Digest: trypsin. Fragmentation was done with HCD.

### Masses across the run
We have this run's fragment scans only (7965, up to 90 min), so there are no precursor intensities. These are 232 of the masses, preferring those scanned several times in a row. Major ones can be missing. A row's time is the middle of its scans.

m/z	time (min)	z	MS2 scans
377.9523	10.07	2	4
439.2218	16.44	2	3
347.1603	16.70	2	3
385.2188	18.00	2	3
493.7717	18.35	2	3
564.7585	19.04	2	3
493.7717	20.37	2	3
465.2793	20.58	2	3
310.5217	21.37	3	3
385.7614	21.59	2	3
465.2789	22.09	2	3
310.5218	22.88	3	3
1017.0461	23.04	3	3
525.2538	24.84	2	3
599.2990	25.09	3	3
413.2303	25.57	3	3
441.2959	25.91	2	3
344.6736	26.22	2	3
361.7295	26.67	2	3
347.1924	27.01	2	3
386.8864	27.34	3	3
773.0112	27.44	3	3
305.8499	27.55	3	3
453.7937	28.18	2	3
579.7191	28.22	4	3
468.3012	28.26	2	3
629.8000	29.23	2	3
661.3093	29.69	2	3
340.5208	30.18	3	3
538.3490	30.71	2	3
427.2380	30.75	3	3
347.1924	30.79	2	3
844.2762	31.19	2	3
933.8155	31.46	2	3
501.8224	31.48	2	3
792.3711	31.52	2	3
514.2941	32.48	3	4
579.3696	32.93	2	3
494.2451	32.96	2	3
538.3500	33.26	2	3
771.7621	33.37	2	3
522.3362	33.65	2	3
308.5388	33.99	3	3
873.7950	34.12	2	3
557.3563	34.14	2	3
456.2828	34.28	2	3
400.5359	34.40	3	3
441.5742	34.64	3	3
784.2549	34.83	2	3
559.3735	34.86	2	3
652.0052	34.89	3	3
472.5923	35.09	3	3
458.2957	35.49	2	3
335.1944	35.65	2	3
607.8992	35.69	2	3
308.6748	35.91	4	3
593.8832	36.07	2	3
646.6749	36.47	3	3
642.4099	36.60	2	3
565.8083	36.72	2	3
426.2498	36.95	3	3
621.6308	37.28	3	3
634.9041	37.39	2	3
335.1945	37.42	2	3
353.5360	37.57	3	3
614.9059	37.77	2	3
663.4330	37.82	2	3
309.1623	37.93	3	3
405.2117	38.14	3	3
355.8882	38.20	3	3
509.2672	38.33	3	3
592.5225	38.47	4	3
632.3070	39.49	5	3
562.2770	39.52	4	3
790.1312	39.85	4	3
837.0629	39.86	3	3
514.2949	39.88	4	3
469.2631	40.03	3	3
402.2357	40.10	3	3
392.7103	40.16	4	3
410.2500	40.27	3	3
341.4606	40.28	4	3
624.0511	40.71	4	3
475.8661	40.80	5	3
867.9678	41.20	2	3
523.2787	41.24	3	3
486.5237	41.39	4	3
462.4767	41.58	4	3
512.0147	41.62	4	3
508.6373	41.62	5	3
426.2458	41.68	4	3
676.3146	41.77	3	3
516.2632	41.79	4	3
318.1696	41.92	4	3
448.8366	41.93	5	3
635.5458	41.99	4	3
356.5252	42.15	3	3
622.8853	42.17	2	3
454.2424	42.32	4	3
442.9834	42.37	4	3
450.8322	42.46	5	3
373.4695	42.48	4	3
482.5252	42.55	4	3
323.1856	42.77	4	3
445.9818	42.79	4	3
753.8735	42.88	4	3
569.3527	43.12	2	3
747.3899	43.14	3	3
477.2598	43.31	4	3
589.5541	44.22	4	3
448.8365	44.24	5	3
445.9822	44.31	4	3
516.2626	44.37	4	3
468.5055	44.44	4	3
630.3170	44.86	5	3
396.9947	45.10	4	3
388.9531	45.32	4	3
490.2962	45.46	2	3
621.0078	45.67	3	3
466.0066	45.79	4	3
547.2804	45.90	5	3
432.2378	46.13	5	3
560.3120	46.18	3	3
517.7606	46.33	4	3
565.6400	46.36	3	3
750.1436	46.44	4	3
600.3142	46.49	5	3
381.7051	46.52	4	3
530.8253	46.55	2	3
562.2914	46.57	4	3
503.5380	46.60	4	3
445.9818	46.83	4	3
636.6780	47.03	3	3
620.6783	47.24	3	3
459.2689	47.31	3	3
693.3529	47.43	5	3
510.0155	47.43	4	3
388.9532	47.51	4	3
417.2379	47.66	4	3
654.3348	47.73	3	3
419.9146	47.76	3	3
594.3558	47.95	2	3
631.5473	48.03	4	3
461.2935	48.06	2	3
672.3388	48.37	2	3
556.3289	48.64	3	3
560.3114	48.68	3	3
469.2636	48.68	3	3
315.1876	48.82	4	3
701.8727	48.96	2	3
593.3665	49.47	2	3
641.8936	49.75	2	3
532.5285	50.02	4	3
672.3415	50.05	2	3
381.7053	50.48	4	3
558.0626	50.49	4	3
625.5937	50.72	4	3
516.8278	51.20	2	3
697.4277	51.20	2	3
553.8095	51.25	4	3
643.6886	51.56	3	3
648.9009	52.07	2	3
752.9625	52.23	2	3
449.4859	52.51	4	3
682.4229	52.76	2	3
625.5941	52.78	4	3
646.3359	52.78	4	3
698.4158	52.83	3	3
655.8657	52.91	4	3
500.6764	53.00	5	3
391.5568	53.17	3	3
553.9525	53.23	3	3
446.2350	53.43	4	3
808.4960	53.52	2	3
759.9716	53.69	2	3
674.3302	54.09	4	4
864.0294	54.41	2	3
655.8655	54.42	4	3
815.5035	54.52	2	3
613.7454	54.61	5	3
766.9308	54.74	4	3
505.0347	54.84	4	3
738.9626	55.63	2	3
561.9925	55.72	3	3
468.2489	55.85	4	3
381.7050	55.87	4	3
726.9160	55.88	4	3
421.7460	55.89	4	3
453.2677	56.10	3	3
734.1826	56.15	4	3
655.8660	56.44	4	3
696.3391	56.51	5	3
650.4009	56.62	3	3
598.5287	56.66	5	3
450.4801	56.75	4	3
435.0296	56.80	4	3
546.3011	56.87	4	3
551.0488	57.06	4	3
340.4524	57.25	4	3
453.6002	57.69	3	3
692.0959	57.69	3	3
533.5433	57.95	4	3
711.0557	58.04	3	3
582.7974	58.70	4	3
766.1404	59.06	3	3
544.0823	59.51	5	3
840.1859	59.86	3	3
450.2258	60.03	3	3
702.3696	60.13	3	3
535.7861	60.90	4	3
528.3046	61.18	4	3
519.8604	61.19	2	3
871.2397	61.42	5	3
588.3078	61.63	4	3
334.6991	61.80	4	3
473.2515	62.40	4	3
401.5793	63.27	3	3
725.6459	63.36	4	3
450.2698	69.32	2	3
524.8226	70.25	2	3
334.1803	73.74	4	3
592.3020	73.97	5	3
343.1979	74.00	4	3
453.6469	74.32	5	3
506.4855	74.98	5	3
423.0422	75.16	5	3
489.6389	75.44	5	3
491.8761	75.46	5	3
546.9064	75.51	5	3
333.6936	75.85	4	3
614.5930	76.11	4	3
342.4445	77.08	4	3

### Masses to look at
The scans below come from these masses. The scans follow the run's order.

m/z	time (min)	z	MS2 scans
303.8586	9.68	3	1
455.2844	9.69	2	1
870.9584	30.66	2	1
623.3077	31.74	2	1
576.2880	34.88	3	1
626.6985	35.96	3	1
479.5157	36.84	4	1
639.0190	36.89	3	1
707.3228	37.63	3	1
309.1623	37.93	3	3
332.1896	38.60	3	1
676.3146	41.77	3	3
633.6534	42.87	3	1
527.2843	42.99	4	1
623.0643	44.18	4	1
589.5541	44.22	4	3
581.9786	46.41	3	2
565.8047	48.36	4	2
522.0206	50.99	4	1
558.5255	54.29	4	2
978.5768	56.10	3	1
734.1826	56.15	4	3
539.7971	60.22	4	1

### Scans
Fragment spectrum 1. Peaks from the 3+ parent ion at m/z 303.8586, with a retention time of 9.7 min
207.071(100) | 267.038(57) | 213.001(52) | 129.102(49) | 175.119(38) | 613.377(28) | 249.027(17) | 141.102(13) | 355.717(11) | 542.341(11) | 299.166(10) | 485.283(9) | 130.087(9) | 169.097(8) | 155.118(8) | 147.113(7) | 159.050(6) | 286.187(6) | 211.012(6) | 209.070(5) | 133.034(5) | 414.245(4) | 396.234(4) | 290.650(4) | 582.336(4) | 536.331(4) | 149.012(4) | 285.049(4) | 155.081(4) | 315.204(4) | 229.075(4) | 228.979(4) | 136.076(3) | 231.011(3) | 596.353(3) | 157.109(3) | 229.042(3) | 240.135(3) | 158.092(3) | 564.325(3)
Proposed peptide: KAPAARPAK, probable
Ion assignments: 147.113 [y1], 315.204 [y3], 542.341 [y5], 613.377 [y6], 355.717 [y7^2], 129.102 [y1-H2O], 130.087 [y1-NH3], 596.353 [y6-NH3]

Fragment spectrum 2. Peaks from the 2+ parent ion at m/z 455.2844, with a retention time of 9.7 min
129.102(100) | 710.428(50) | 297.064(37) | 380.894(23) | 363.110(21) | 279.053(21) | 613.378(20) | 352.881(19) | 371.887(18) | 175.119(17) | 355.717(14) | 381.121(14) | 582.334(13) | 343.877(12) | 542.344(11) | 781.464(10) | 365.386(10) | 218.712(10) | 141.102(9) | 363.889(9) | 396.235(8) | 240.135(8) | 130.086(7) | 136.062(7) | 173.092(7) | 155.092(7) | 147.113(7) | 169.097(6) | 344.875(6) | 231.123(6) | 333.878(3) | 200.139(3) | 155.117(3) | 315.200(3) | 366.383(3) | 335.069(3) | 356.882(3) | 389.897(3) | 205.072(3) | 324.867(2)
The same neutral mass as scan 1, in a different charge state and at about the same time. Recurring here: that scan's y1, y3, y5, y6 and y7^2.
Proposed peptide: KAPAARPAK, secure
Ion assignments: 147.113 [y1], 315.200 [y3], 542.344 [y5], 613.378 [y6], 710.428 [y7], 355.717 [y7^2], 781.464 [y8], 200.139 [b2], 129.102 [y1-H2O], 130.086 [y1-NH3], 240.135 [internal APA], 396.235 [internal PAAR]

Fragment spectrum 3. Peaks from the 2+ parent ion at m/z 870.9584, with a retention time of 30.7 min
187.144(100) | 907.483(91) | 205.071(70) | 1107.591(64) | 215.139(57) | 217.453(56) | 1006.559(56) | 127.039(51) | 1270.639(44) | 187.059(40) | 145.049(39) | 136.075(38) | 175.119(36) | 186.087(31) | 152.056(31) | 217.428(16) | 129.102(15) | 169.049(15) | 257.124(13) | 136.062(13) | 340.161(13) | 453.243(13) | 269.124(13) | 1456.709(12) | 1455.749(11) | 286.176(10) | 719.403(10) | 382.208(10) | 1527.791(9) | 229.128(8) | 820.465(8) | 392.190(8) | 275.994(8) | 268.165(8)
Proposed peptide: TLAGGAYTVSTTAATTVR, secure
Ion assignments: 175.119 [y1], 719.403 [y7], 820.465 [y8], 907.483 [y9], 1006.559 [y10], 1107.591 [y11], 1270.639 [y12], 1455.749 [y15], 215.139 [b2], 286.176 [b3], 268.165 [b3-H2O], 382.208 [b5-H2O], 453.243 [b6-H2O], 187.144 [a2], 186.087 [internal AGG], 257.124 [internal AGGA], 136.075 [imm Y]

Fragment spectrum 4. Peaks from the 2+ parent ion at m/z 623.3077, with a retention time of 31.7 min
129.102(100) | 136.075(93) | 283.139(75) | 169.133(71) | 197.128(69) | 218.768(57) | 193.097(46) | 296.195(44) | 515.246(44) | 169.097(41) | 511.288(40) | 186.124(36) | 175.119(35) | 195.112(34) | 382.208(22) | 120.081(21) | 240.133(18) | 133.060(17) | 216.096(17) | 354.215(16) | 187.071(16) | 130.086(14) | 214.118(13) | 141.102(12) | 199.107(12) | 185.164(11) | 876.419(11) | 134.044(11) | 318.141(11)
Proposed peptide: unknown

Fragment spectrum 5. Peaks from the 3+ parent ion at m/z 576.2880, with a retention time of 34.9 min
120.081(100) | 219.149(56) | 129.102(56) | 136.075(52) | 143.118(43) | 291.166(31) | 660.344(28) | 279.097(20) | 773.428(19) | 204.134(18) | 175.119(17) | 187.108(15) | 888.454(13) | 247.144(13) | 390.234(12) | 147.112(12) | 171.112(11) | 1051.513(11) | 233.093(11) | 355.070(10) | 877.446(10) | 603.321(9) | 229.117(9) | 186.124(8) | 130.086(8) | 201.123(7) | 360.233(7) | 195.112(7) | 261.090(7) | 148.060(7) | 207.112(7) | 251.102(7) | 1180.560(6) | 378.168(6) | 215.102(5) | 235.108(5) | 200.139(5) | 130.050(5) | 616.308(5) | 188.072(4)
Proposed peptide: FVMESGAKGCEVVVSGK, probable
Ion assignments: 147.112 [y1], 204.134 [y2], 291.166 [y3], 390.234 [y4], 877.446 [y9], 247.144 [b2], 129.102 [y1-H2O], 130.086 [y1-NH3], 186.124 [y2-H2O], 187.108 [y2-NH3], 219.149 [a2], 200.139 [internal AK], 201.123 [internal EV-CO], 229.117 [internal EV], 233.093 [internal ME-CO], 261.090 [internal ME], 120.081 [imm F]

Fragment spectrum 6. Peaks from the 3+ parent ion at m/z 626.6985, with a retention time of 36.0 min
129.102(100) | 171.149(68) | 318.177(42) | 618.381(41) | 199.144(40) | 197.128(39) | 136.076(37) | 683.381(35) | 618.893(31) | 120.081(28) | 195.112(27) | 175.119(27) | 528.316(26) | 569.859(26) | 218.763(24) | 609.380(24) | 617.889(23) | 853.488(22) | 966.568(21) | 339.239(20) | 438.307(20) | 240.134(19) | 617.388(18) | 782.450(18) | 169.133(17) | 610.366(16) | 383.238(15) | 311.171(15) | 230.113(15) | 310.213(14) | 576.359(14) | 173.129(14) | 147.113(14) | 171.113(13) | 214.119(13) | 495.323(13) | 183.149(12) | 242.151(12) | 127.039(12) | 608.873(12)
Proposed peptide: VVAGTVATGGVIAVGAATHVK, uncertain; else VVAGTVVTGGAIAVGAATHVK, outside chance
Ion assignments for the first candidate: 147.113 [y1], 383.238 [y3], 683.381 [y7], 782.450 [y8], 853.488 [y9], 966.568 [y10], 199.144 [b2], 129.102 [y1-H2O], 171.149 [a2], 214.119 [internal GGV], 230.113 [internal AGT]

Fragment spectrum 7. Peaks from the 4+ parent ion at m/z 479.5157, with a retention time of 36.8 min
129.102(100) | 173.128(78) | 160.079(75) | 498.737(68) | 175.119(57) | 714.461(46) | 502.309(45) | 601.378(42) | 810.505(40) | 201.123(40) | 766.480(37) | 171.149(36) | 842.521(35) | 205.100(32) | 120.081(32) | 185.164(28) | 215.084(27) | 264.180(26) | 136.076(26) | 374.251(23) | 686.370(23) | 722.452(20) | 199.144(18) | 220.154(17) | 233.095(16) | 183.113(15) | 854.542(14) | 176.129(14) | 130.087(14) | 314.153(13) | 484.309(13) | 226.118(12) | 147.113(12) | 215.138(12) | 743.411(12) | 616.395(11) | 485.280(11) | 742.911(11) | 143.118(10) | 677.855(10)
Proposed peptide: MTVVLNGDDKQIVQAKR, secure
Ion assignments: 175.119 [y1], 374.251 [y3], 502.309 [y4], 601.378 [y5], 714.461 [y6], 842.521 [y7], 686.370 [y12^2], 742.911 [y13^2], 233.095 [b2], 485.280 [y4-NH3], 677.855 [y12-NH3^2], 215.084 [b2-H2O], 314.153 [b3-H2O], 205.100 [a2], 743.411 [y13^2 iso1]

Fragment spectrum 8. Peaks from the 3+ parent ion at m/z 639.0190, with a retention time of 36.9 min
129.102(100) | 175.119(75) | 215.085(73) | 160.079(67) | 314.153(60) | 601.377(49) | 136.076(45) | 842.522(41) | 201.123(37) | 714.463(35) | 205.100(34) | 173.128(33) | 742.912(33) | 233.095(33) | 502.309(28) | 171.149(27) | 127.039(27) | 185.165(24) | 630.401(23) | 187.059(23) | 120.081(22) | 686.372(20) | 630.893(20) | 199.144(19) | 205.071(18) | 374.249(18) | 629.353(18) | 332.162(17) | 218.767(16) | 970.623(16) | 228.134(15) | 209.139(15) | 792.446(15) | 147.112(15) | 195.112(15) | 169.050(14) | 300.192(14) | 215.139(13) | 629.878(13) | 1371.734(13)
Same neutral mass as scan 7, in a different charge state and at about the same time. Recurring here: scan 7's y1, y3, y4, y5, y6, y7, y12^2 and y13^2.
Proposed peptide: MTVVLNGDDKQIVQAKR, secure
Ion assignments: 175.119 [y1], 374.249 [y3], 502.309 [y4], 601.377 [y5], 714.463 [y6], 842.522 [y7], 970.623 [y8], 629.353 [y11^2], 1371.734 [y12], 686.372 [y12^2], 742.912 [y13^2], 792.446 [y14^2], 233.095 [b2], 332.162 [b3], 215.085 [b2-H2O], 314.153 [b3-H2O], 205.100 [a2], 171.149 [internal VV-CO], 173.128 [internal TV-CO], 199.144 [internal VV], 201.123 [internal TV], 228.134 [internal LN], 300.192 [internal TVV]

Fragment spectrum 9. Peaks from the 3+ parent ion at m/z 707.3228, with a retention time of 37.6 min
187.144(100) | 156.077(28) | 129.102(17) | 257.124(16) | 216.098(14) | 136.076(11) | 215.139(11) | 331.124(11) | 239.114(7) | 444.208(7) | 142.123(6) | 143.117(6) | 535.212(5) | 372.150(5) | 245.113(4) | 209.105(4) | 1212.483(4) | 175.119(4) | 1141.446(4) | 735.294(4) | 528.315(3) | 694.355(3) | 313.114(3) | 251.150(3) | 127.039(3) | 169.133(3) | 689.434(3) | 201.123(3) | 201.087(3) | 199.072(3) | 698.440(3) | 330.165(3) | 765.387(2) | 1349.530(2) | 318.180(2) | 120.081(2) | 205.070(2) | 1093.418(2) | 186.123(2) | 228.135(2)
Proposed peptide: TINTDIIHAGEGYAEYDTH, secure
Ion assignments: 156.077 [y1], 257.124 [y2], 372.150 [y3], 535.212 [y4], 735.294 [y6], 1141.446 [y10], 1212.483 [y11], 1349.530 [y12], 215.139 [b2], 239.114 [y2-H2O], 187.144 [a2], 201.087 [internal AE], 209.105 [internal HA], 216.098 [internal NT], 228.135 [internal IN], 251.150 [internal IH], 313.114 [internal NTD-H2O], 330.165 [internal TDI], 331.124 [internal NTD], 444.208 [internal INTD], 136.076 [imm Y]

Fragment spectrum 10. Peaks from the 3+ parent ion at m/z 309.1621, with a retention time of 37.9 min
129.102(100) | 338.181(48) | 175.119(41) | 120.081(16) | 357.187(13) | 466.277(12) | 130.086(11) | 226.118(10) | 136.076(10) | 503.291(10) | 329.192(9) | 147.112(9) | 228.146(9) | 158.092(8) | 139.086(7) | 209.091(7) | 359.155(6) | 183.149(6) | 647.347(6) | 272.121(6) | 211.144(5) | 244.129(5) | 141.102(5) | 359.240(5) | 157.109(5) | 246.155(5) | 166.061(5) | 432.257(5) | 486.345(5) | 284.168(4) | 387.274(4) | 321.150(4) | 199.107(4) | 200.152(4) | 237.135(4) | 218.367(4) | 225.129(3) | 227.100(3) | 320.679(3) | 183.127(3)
Proposed peptide: DKDTKYR, probable; else KDDTKYR, outside chance
Ion assignments for the first candidate: 175.119 [y1], 338.181 [y2], 466.277 [y3], 284.168 [y4^2], 244.129 [b2], 359.155 [b3], 157.109 [y1-H2O], 158.092 [y1-NH3], 225.129 [y3-NH3^2], 226.118 [b2-H2O], 227.100 [b2-NH3], 136.076 [imm Y]

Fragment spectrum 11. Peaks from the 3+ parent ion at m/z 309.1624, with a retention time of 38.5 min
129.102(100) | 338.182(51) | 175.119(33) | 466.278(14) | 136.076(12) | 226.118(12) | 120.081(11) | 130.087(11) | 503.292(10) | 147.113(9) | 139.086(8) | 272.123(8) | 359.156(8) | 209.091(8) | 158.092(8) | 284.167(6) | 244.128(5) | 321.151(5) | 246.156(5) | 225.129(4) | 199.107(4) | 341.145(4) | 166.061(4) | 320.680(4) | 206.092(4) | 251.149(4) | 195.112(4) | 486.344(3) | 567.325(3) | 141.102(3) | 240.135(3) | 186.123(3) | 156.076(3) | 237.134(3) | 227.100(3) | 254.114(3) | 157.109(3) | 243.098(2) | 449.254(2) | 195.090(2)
Same precursor as scan 10. Recurring here: that scan's b2, b3, y1, y2, y3 and y4^2.
Proposed peptide: DKDTKYR, secure
Ion assignments: 175.119 [y1], 338.182 [y2], 466.278 [y3], 567.325 [y4], 284.167 [y4^2], 244.128 [b2], 359.156 [b3], 157.109 [y1-H2O], 158.092 [y1-NH3], 449.254 [y3-NH3], 225.129 [y3-NH3^2], 226.118 [b2-H2O], 227.100 [b2-NH3], 341.145 [b3-H2O], 136.076 [imm Y]

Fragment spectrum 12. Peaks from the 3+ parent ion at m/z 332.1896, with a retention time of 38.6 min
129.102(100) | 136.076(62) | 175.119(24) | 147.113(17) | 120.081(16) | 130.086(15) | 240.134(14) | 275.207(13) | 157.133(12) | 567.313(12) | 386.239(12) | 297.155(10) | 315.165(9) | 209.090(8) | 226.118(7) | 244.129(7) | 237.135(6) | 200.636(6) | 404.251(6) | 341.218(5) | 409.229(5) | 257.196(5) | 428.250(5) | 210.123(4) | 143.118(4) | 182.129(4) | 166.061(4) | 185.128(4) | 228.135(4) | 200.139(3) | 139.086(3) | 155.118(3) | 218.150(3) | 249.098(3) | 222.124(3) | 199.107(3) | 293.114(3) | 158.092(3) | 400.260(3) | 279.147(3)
Proposed peptide: DKALYEKK, probable
Ion assignments: 147.113 [y1], 275.207 [y2], 404.251 [y3], 567.313 [y4], 244.129 [b2], 315.165 [b3], 428.250 [b4], 129.102 [y1-H2O], 130.086 [y1-NH3], 257.196 [y2-H2O], 386.239 [y3-H2O], 226.118 [b2-H2O], 297.155 [b3-H2O], 157.133 [internal AL-CO], 185.128 [internal AL], 200.139 [internal KA], 293.114 [internal YE], 136.076 [imm Y]

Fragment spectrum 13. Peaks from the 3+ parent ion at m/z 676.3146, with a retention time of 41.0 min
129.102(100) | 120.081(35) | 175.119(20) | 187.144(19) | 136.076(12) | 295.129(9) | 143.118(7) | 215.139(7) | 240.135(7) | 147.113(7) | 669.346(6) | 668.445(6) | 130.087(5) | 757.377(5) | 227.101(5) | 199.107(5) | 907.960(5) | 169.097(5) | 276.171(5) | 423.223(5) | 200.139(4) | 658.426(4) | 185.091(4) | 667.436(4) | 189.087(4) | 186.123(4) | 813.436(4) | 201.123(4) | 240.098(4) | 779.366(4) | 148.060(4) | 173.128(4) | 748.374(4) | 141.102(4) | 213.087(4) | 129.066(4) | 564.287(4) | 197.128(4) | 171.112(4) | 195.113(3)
Proposed peptide: FKQQHPEM[Oxidation]DFSNVKFE, probable
Ion assignments: 148.060 [y1], 295.129 [y2], 423.223 [y3], 276.171 [b2], 669.346 [b5], 120.081 [imm F]

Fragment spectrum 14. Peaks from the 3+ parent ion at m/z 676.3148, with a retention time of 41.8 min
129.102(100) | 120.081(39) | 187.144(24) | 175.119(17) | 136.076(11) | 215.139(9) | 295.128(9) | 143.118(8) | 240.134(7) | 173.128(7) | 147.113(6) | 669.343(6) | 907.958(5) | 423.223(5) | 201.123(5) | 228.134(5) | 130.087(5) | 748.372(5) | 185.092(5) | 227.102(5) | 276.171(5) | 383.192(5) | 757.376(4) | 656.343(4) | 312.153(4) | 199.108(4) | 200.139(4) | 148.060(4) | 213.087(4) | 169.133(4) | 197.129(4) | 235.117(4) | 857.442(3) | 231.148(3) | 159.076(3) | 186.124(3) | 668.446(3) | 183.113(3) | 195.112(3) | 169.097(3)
The same precursor as scan 13. Recurring here: scan 13's b2, b5, y1, y2 and y3.
Proposed peptide: FKQQHPEM[Oxidation]DFSNVKFE, probable
Ion assignments: 148.060 [y1], 295.128 [y2], 423.223 [y3], 276.171 [b2], 669.343 [b5], 120.081 [imm F]

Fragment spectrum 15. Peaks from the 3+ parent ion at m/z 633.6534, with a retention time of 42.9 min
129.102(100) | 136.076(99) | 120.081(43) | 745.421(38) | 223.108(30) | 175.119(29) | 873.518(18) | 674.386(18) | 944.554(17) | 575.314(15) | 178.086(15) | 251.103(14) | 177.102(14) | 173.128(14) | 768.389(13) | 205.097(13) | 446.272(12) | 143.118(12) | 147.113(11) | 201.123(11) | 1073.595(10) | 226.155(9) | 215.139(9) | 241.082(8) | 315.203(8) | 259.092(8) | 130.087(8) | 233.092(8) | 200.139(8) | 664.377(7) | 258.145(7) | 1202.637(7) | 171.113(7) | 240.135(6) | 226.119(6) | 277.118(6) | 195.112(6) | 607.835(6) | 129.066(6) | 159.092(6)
Proposed peptide: YSLGFEEEAKAVETAVR, secure
Ion assignments: 175.119 [y1], 446.272 [y4], 575.314 [y5], 674.386 [y6], 745.421 [y7], 873.518 [y8], 944.554 [y9], 1073.595 [y10], 1202.637 [y11], 768.389 [y14^2], 251.103 [b2], 233.092 [b2-H2O], 223.108 [a2], 143.118 [internal LG-CO], 171.113 [internal LG], 173.128 [internal SL-CO], 177.102 [internal GF-CO], 200.139 [internal AK], 201.123 [internal SL], 205.097 [internal GF], 240.135 [internal SLG-H2O], 241.082 [internal EE-H2O], 258.145 [internal SLG], 259.092 [internal EE], 277.118 [internal FE], 120.081 [imm F], 136.076 [imm Y]

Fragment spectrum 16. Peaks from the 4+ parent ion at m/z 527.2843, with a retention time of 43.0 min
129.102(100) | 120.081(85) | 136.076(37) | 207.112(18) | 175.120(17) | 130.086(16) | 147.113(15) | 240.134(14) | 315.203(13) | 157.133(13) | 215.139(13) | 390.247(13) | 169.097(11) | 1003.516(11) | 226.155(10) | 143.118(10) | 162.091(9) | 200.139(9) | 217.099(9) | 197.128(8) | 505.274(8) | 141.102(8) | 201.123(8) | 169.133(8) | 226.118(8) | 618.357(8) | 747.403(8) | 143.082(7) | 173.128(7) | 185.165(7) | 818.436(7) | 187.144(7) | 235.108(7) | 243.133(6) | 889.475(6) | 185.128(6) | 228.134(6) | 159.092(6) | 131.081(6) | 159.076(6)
Proposed peptide: FSALENLSLKNAAELDKSR, secure
Ion assignments: 175.120 [y1], 390.247 [y3], 505.274 [y4], 169.097 [y4^3], 618.357 [y5], 747.403 [y6], 818.436 [y7], 889.475 [y8], 1003.516 [y9], 235.108 [b2], 217.099 [b2-H2O], 207.112 [a2], 120.081 [imm F]

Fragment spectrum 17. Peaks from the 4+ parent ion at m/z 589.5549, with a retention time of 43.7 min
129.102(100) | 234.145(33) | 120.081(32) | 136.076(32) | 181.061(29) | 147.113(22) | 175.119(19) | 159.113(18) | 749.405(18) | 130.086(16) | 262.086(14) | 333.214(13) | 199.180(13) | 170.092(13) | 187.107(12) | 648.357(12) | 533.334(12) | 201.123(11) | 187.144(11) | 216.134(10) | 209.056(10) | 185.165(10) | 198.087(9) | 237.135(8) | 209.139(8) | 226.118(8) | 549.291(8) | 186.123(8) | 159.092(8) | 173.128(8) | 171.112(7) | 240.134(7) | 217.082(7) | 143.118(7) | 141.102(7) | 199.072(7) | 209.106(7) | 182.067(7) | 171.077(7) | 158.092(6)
Proposed peptide: NM[Oxidation]SVIAHVDHGKSTLTDSLVSK, probable
Ion assignments: 147.113 [y1], 234.145 [y2], 333.214 [y3], 533.334 [y5], 648.357 [y6], 749.405 [y7], 262.086 [b2], 129.102 [y1-H2O], 130.086 [y1-NH3], 216.134 [y2-H2O], 198.087 [b2-CH4SO]

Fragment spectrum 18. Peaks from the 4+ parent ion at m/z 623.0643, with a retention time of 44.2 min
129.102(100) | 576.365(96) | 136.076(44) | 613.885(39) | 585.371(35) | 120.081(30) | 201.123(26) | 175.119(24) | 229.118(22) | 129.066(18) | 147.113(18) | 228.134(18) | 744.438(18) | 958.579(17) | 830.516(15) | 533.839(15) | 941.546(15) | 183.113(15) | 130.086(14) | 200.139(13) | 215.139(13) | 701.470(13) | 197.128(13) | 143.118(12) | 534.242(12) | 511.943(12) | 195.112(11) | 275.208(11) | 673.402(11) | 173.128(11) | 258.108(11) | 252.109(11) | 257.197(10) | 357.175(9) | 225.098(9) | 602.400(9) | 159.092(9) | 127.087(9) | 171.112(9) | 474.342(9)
Proposed peptide: GAVEISHEDFM[Oxidation]DAIQEVQAKKK, probable
Ion assignments: 147.113 [y1], 275.208 [y2], 474.342 [y4], 602.400 [y5], 701.470 [y6], 830.516 [y7], 958.579 [y8], 129.066 [b2], 228.134 [b3], 357.175 [b4], 129.102 [y1-H2O], 130.086 [y1-NH3], 257.197 [y2-H2O], 585.371 [y5-NH3], 941.546 [y8-NH3], 534.242 [b10-H2O^2], 200.139 [a3], 120.081 [imm F]

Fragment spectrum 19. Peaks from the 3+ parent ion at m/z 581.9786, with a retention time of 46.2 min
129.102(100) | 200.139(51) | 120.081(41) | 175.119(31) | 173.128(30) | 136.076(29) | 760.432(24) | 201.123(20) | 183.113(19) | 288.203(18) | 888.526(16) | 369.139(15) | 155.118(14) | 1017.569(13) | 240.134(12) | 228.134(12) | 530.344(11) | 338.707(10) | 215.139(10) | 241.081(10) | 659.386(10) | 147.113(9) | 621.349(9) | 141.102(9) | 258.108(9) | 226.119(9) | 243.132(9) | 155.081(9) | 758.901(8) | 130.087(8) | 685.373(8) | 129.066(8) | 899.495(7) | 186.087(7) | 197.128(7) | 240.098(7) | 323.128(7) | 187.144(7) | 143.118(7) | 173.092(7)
Proposed peptide: NLEEQLEKTENKLR, secure
Ion assignments: 175.119 [y1], 288.203 [y2], 530.344 [y4], 659.386 [y5], 760.432 [y6], 888.526 [y7], 1017.569 [y8], 758.901 [y12^2], 228.134 [b2], 621.349 [y10-NH3^2], 685.373 [y11-H2O^2], 200.139 [a2]

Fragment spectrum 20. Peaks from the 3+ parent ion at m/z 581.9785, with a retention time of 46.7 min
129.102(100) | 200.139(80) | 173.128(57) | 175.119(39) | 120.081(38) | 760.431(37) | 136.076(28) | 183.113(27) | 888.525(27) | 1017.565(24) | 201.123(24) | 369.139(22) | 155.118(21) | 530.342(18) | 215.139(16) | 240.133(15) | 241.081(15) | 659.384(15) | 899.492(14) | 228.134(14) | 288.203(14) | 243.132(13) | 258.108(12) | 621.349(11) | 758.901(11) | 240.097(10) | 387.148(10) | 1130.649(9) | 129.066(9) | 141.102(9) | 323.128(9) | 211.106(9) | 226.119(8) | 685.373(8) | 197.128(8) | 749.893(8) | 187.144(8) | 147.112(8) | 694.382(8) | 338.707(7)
Same precursor as scan 19. Shared peaks include that scan's y1, y2, y4, y5, y6, y7, y8 and y12^2.
Proposed peptide: NLEEQLEKTENKLR, secure
Ion assignments: 175.119 [y1], 288.203 [y2], 530.342 [y4], 659.384 [y5], 760.431 [y6], 888.525 [y7], 1017.565 [y8], 1130.649 [y9], 694.382 [y11^2], 758.901 [y12^2], 228.134 [b2], 621.349 [y10-NH3^2], 685.373 [y11-H2O^2], 749.893 [y12-H2O^2], 211.106 [b2-NH3], 200.139 [a2], 215.139 [internal LE-CO], 240.097 [internal EQ-H2O], 243.132 [internal LE], 258.108 [internal EQ], 369.139 [internal EEQ-H2O], 387.148 [internal EEQ]

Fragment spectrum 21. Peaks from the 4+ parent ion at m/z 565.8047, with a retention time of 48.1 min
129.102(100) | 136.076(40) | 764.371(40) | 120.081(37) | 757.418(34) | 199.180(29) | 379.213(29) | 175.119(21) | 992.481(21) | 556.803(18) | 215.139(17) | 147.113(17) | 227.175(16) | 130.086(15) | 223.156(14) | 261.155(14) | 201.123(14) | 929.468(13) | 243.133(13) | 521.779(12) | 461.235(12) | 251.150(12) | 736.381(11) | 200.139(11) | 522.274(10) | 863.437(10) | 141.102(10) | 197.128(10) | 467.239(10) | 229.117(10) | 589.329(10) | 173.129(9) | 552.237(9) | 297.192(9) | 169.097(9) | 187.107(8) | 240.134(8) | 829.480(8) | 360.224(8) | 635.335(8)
Proposed peptide: YFRPAEVELLLGDPAKANEK, secure
Ion assignments: 147.113 [y1], 461.235 [y4], 589.329 [y5], 757.418 [y7], 379.213 [y7^2], 929.468 [y9], 521.779 [y10^2], 467.239 [b3], 635.335 [b5], 764.371 [b6], 863.437 [b7], 992.481 [b8], 129.102 [y1-H2O], 130.086 [y1-NH3], 736.381 [a6], 141.102 [internal PA-CO], 169.097 [internal PA], 199.180 [internal LL-CO], 200.139 [internal AK], 201.123 [internal EV-CO], 215.139 [internal EL-CO], 227.175 [internal LL], 229.117 [internal EV], 243.133 [internal EL], 297.192 [internal PAK], 120.081 [imm F], 136.076 [imm Y]

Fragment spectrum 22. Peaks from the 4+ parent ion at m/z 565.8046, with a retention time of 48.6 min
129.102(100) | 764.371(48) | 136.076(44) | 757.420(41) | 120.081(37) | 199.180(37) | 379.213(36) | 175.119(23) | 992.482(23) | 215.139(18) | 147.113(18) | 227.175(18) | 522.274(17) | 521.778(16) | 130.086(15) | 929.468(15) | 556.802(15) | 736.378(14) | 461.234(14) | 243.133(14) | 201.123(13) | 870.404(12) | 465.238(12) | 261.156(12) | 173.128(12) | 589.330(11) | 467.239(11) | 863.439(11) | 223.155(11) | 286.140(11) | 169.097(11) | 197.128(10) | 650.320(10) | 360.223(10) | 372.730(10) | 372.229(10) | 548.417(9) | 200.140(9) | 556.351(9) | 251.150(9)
Same precursor as scan 21. Recurring here: scan 21's b8, y1, y4, y5, y7, y7^2, y9 and y10^2.
Proposed peptide: YFRPAEVELLLGDPAKANEK, secure
Ion assignments: 147.113 [y1], 461.234 [y4], 589.330 [y5], 757.420 [y7], 379.213 [y7^2], 929.468 [y9], 465.238 [y9^2], 521.778 [y10^2], 467.239 [b3], 764.371 [b6], 863.439 [b7], 992.482 [b8], 129.102 [y1-H2O], 130.086 [y1-NH3], 736.378 [a6], 169.097 [internal PA], 199.180 [internal LL-CO], 200.140 [internal AK], 215.139 [internal EL-CO], 227.175 [internal LL], 243.133 [internal EL], 286.140 [internal LGD], 120.081 [imm F], 136.076 [imm Y]

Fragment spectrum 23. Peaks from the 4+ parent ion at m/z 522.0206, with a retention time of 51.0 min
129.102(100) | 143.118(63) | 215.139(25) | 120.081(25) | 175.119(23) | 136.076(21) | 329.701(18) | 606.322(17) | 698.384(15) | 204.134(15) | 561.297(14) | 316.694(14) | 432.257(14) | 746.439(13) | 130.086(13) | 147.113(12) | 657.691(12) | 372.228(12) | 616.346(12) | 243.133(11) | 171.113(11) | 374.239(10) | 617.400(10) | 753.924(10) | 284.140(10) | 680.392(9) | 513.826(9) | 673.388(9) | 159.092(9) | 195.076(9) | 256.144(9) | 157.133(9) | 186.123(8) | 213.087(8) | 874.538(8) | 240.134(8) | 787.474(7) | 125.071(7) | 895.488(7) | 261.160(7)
Proposed peptide: GIEM[Oxidation]AEHAAEKTKEAVGLGK, probable
Ion assignments: 147.113 [y1], 204.134 [y2], 374.239 [y4], 673.388 [y7], 171.113 [b2], 129.102 [y1-H2O], 130.086 [y1-NH3], 186.123 [y2-H2O], 143.118 [a2]

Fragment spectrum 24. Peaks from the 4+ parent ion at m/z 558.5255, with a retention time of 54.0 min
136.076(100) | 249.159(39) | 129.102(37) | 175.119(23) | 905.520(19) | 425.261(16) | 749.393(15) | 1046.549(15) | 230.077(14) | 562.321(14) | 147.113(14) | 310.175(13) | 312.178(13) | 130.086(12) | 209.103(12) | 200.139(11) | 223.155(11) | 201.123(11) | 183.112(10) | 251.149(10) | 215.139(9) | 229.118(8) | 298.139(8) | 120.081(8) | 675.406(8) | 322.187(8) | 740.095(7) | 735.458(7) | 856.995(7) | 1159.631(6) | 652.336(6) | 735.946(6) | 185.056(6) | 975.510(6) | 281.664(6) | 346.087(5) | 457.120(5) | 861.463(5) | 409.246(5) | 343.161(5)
Proposed peptide: YLEDDDIAHIANGELHIHR, secure
Ion assignments: 175.119 [y1], 312.178 [y2], 425.261 [y3], 562.321 [y4], 281.664 [y4^2], 675.406 [y5], 861.463 [y7], 975.510 [y8], 1046.549 [y9], 1159.631 [y10], 249.159 [a2], 201.123 [internal DI-CO], 209.103 [internal AH], 223.155 [internal HI-CO], 229.118 [internal DI], 251.149 [internal HI], 322.187 [internal IAH], 346.087 [internal DDD], 136.076 [imm Y]

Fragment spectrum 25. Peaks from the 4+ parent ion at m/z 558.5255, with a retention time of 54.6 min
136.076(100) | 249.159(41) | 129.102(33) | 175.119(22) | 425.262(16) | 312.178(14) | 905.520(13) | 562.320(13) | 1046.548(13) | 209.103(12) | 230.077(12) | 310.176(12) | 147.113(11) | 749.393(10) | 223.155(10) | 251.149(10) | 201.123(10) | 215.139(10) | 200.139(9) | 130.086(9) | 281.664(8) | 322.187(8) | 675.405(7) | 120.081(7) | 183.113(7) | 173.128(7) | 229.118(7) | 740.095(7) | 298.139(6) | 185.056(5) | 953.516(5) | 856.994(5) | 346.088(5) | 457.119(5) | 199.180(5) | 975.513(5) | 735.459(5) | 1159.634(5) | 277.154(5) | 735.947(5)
Same precursor as scan 24. Recurring here: that scan's y2, y3, y4, y4^2, y5, y8, y9 and y10.
Proposed peptide: YLEDDDIAHIANGELHIHR, secure
Ion assignments: 175.119 [y1], 312.178 [y2], 425.262 [y3], 562.320 [y4], 281.664 [y4^2], 675.405 [y5], 975.513 [y8], 1046.548 [y9], 1159.634 [y10], 277.154 [b2], 249.159 [a2], 201.123 [internal DI-CO], 209.103 [internal AH], 223.155 [internal HI-CO], 229.118 [internal DI], 251.149 [internal HI], 322.187 [internal IAH], 346.088 [internal DDD], 136.076 [imm Y]

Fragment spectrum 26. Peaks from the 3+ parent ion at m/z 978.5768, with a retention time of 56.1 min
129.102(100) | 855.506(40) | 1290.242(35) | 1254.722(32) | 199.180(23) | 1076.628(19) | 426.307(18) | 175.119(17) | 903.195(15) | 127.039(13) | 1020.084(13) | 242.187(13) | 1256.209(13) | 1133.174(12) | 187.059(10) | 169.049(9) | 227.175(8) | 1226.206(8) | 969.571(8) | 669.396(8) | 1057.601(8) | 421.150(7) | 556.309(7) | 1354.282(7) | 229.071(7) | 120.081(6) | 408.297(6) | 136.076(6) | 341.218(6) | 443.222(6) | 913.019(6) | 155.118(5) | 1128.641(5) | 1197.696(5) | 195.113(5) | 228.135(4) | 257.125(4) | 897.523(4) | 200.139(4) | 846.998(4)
Proposed peptide: ILKAGGEILTLDQLALRAPTGSNTVLLR, secure
Ion assignments: 175.119 [y1], 1057.601 [y10], 1128.641 [y11], 855.506 [y16^2], 913.019 [y17^2], 969.571 [y18^2], 1020.084 [y19^2], 1076.628 [y20^2], 1133.174 [y21^2], 1197.696 [y22^2], 1226.206 [y23^2], 1254.722 [y24^2], 1290.242 [y25^2], 1354.282 [y26^2], 903.195 [y26^3], 227.175 [b2], 426.307 [b4], 669.396 [b7], 556.309 [y11-NH3^2], 846.998 [y16-NH3^2], 408.297 [b4-H2O], 199.180 [a2], 200.139 [internal KA], 242.187 [internal LK]

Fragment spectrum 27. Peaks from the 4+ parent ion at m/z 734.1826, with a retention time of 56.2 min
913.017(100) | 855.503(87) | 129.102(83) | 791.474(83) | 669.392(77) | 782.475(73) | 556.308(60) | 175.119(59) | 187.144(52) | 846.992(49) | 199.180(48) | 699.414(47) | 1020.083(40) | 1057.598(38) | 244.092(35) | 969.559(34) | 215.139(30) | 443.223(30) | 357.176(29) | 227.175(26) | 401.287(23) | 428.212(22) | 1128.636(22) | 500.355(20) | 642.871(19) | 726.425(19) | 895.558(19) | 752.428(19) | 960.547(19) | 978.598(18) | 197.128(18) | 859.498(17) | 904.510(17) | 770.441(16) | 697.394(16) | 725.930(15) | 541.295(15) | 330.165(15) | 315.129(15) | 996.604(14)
Same neutral mass as scan 26, in a different charge state and at about the same time. Shared peaks include scan 26's b7, y1, y10, y11, y16^2, y17^2, y18^2 and y19^2.
Proposed peptide: ILKAGGEILTLDQLALRAPTGSNTVLLR, secure
Ion assignments: 175.119 [y1], 401.287 [y3], 500.355 [y4], 859.498 [y8], 960.547 [y9], 1057.598 [y10], 1128.636 [y11], 642.871 [y12^2], 699.414 [y13^2], 791.474 [y15^2], 855.503 [y16^2], 913.017 [y17^2], 969.559 [y18^2], 1020.083 [y19^2], 227.175 [b2], 669.392 [b7], 782.475 [b8], 895.558 [b9], 996.604 [b10], 556.308 [y11-NH3^2], 725.930 [y14-H2O^2], 726.425 [y14-NH3^2], 846.992 [y16-NH3^2], 904.510 [y17-NH3^2], 978.598 [b10-H2O], 199.180 [a2], 187.144 [internal LT-CO], 197.128 [internal LT-H2O], 215.139 [internal LT], 244.092 [internal DQ], 315.129 [internal AGGE], 330.165 [internal TLD], 357.176 [internal LDQ], 428.212 [internal DQLA]

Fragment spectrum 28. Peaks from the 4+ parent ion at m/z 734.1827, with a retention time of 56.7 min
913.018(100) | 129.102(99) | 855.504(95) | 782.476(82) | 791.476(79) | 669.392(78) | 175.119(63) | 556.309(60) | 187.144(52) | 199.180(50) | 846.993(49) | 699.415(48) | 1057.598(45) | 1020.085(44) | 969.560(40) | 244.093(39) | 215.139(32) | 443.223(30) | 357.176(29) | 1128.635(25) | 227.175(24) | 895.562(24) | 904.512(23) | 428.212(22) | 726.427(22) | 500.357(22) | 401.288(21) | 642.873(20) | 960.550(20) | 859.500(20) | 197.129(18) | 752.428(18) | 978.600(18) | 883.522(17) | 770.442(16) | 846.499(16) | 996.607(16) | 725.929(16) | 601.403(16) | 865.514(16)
The same precursor as scan 27. Recurring here: scan 27's y11, y12^2, y13^2, y15^2, y16^2, y17^2, y18^2 and y19^2.
Proposed peptide: ILKAGGEILTLDQLALRAPTGSNTVLLR, secure
Ion assignments: 175.119 [y1], 401.288 [y3], 500.357 [y4], 601.403 [y5], 859.500 [y8], 960.550 [y9], 1057.598 [y10], 1128.635 [y11], 642.873 [y12^2], 699.415 [y13^2], 791.476 [y15^2], 855.504 [y16^2], 913.018 [y17^2], 969.560 [y18^2], 1020.085 [y19^2], 227.175 [b2], 669.392 [b7], 782.476 [b8], 895.562 [b9], 996.607 [b10], 556.309 [y11-NH3^2], 725.929 [y14-H2O^2], 726.427 [y14-NH3^2], 846.499 [y16-H2O^2], 846.993 [y16-NH3^2], 904.512 [y17-NH3^2], 978.600 [b10-H2O], 199.180 [a2], 187.144 [internal LT-CO], 197.129 [internal LT-H2O], 215.139 [internal LT], 244.093 [internal DQ], 357.176 [internal LDQ], 428.212 [internal DQLA]

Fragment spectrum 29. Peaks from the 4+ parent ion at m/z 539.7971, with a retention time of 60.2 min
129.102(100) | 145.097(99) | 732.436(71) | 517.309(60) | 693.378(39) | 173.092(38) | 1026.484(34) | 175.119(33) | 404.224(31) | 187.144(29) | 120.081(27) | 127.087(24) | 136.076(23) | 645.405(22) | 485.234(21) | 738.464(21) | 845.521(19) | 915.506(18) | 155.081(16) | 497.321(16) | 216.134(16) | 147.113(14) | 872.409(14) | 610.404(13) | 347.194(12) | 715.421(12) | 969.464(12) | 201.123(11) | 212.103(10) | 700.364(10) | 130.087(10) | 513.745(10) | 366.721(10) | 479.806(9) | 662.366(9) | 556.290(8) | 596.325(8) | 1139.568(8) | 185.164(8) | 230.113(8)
Proposed peptide: TAGPGDLDRISDILSKLTQR, secure
Ion assignments: 175.119 [y1], 404.224 [y3], 517.309 [y4], 645.405 [y5], 732.436 [y6], 366.721 [y6^2], 845.521 [y7], 479.806 [y8^2], 715.421 [y12^2], 915.506 [y16^2], 173.092 [b2], 230.113 [b3], 155.081 [b2-H2O], 212.103 [b3-H2O], 145.097 [a2], 201.123 [internal IS], 216.134 [internal SK]

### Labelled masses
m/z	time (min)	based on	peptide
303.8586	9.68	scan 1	KAPAARPAK
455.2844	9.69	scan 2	KAPAARPAK
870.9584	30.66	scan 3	TLAGGAYTVSTTAATTVR
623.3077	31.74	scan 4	unknown
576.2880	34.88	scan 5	FVMESGAKGCEVVVSGK
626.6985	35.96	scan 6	VVAGTVATGGVIAVGAATHVK (uncertain)
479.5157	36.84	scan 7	MTVVLNGDDKQIVQAKR
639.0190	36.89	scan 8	MTVVLNGDDKQIVQAKR
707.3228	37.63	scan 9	TINTDIIHAGEGYAEYDTH
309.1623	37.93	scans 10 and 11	DKDTKYR
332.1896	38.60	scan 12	DKALYEKK
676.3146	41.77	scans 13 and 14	FKQQHPEM[Oxidation]DFSNVKFE
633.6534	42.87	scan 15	YSLGFEEEAKAVETAVR
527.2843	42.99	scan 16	FSALENLSLKNAAELDKSR
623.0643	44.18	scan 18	GAVEISHEDFM[Oxidation]DAIQEVQAKKK
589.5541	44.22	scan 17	NM[Oxidation]SVIAHVDHGKSTLTDSLVSK
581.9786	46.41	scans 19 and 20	NLEEQLEKTENKLR
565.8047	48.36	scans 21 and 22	YFRPAEVELLLGDPAKANEK
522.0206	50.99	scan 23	GIEM[Oxidation]AEHAAEKTKEAVGLGK
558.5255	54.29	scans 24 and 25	YLEDDDIAHIANGELHIHR
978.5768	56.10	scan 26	ILKAGGEILTLDQLALRAPTGSNTVLLR
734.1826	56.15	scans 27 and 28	ILKAGGEILTLDQLALRAPTGSNTVLLR
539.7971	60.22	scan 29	TAGPGDLDRISDILSKLTQR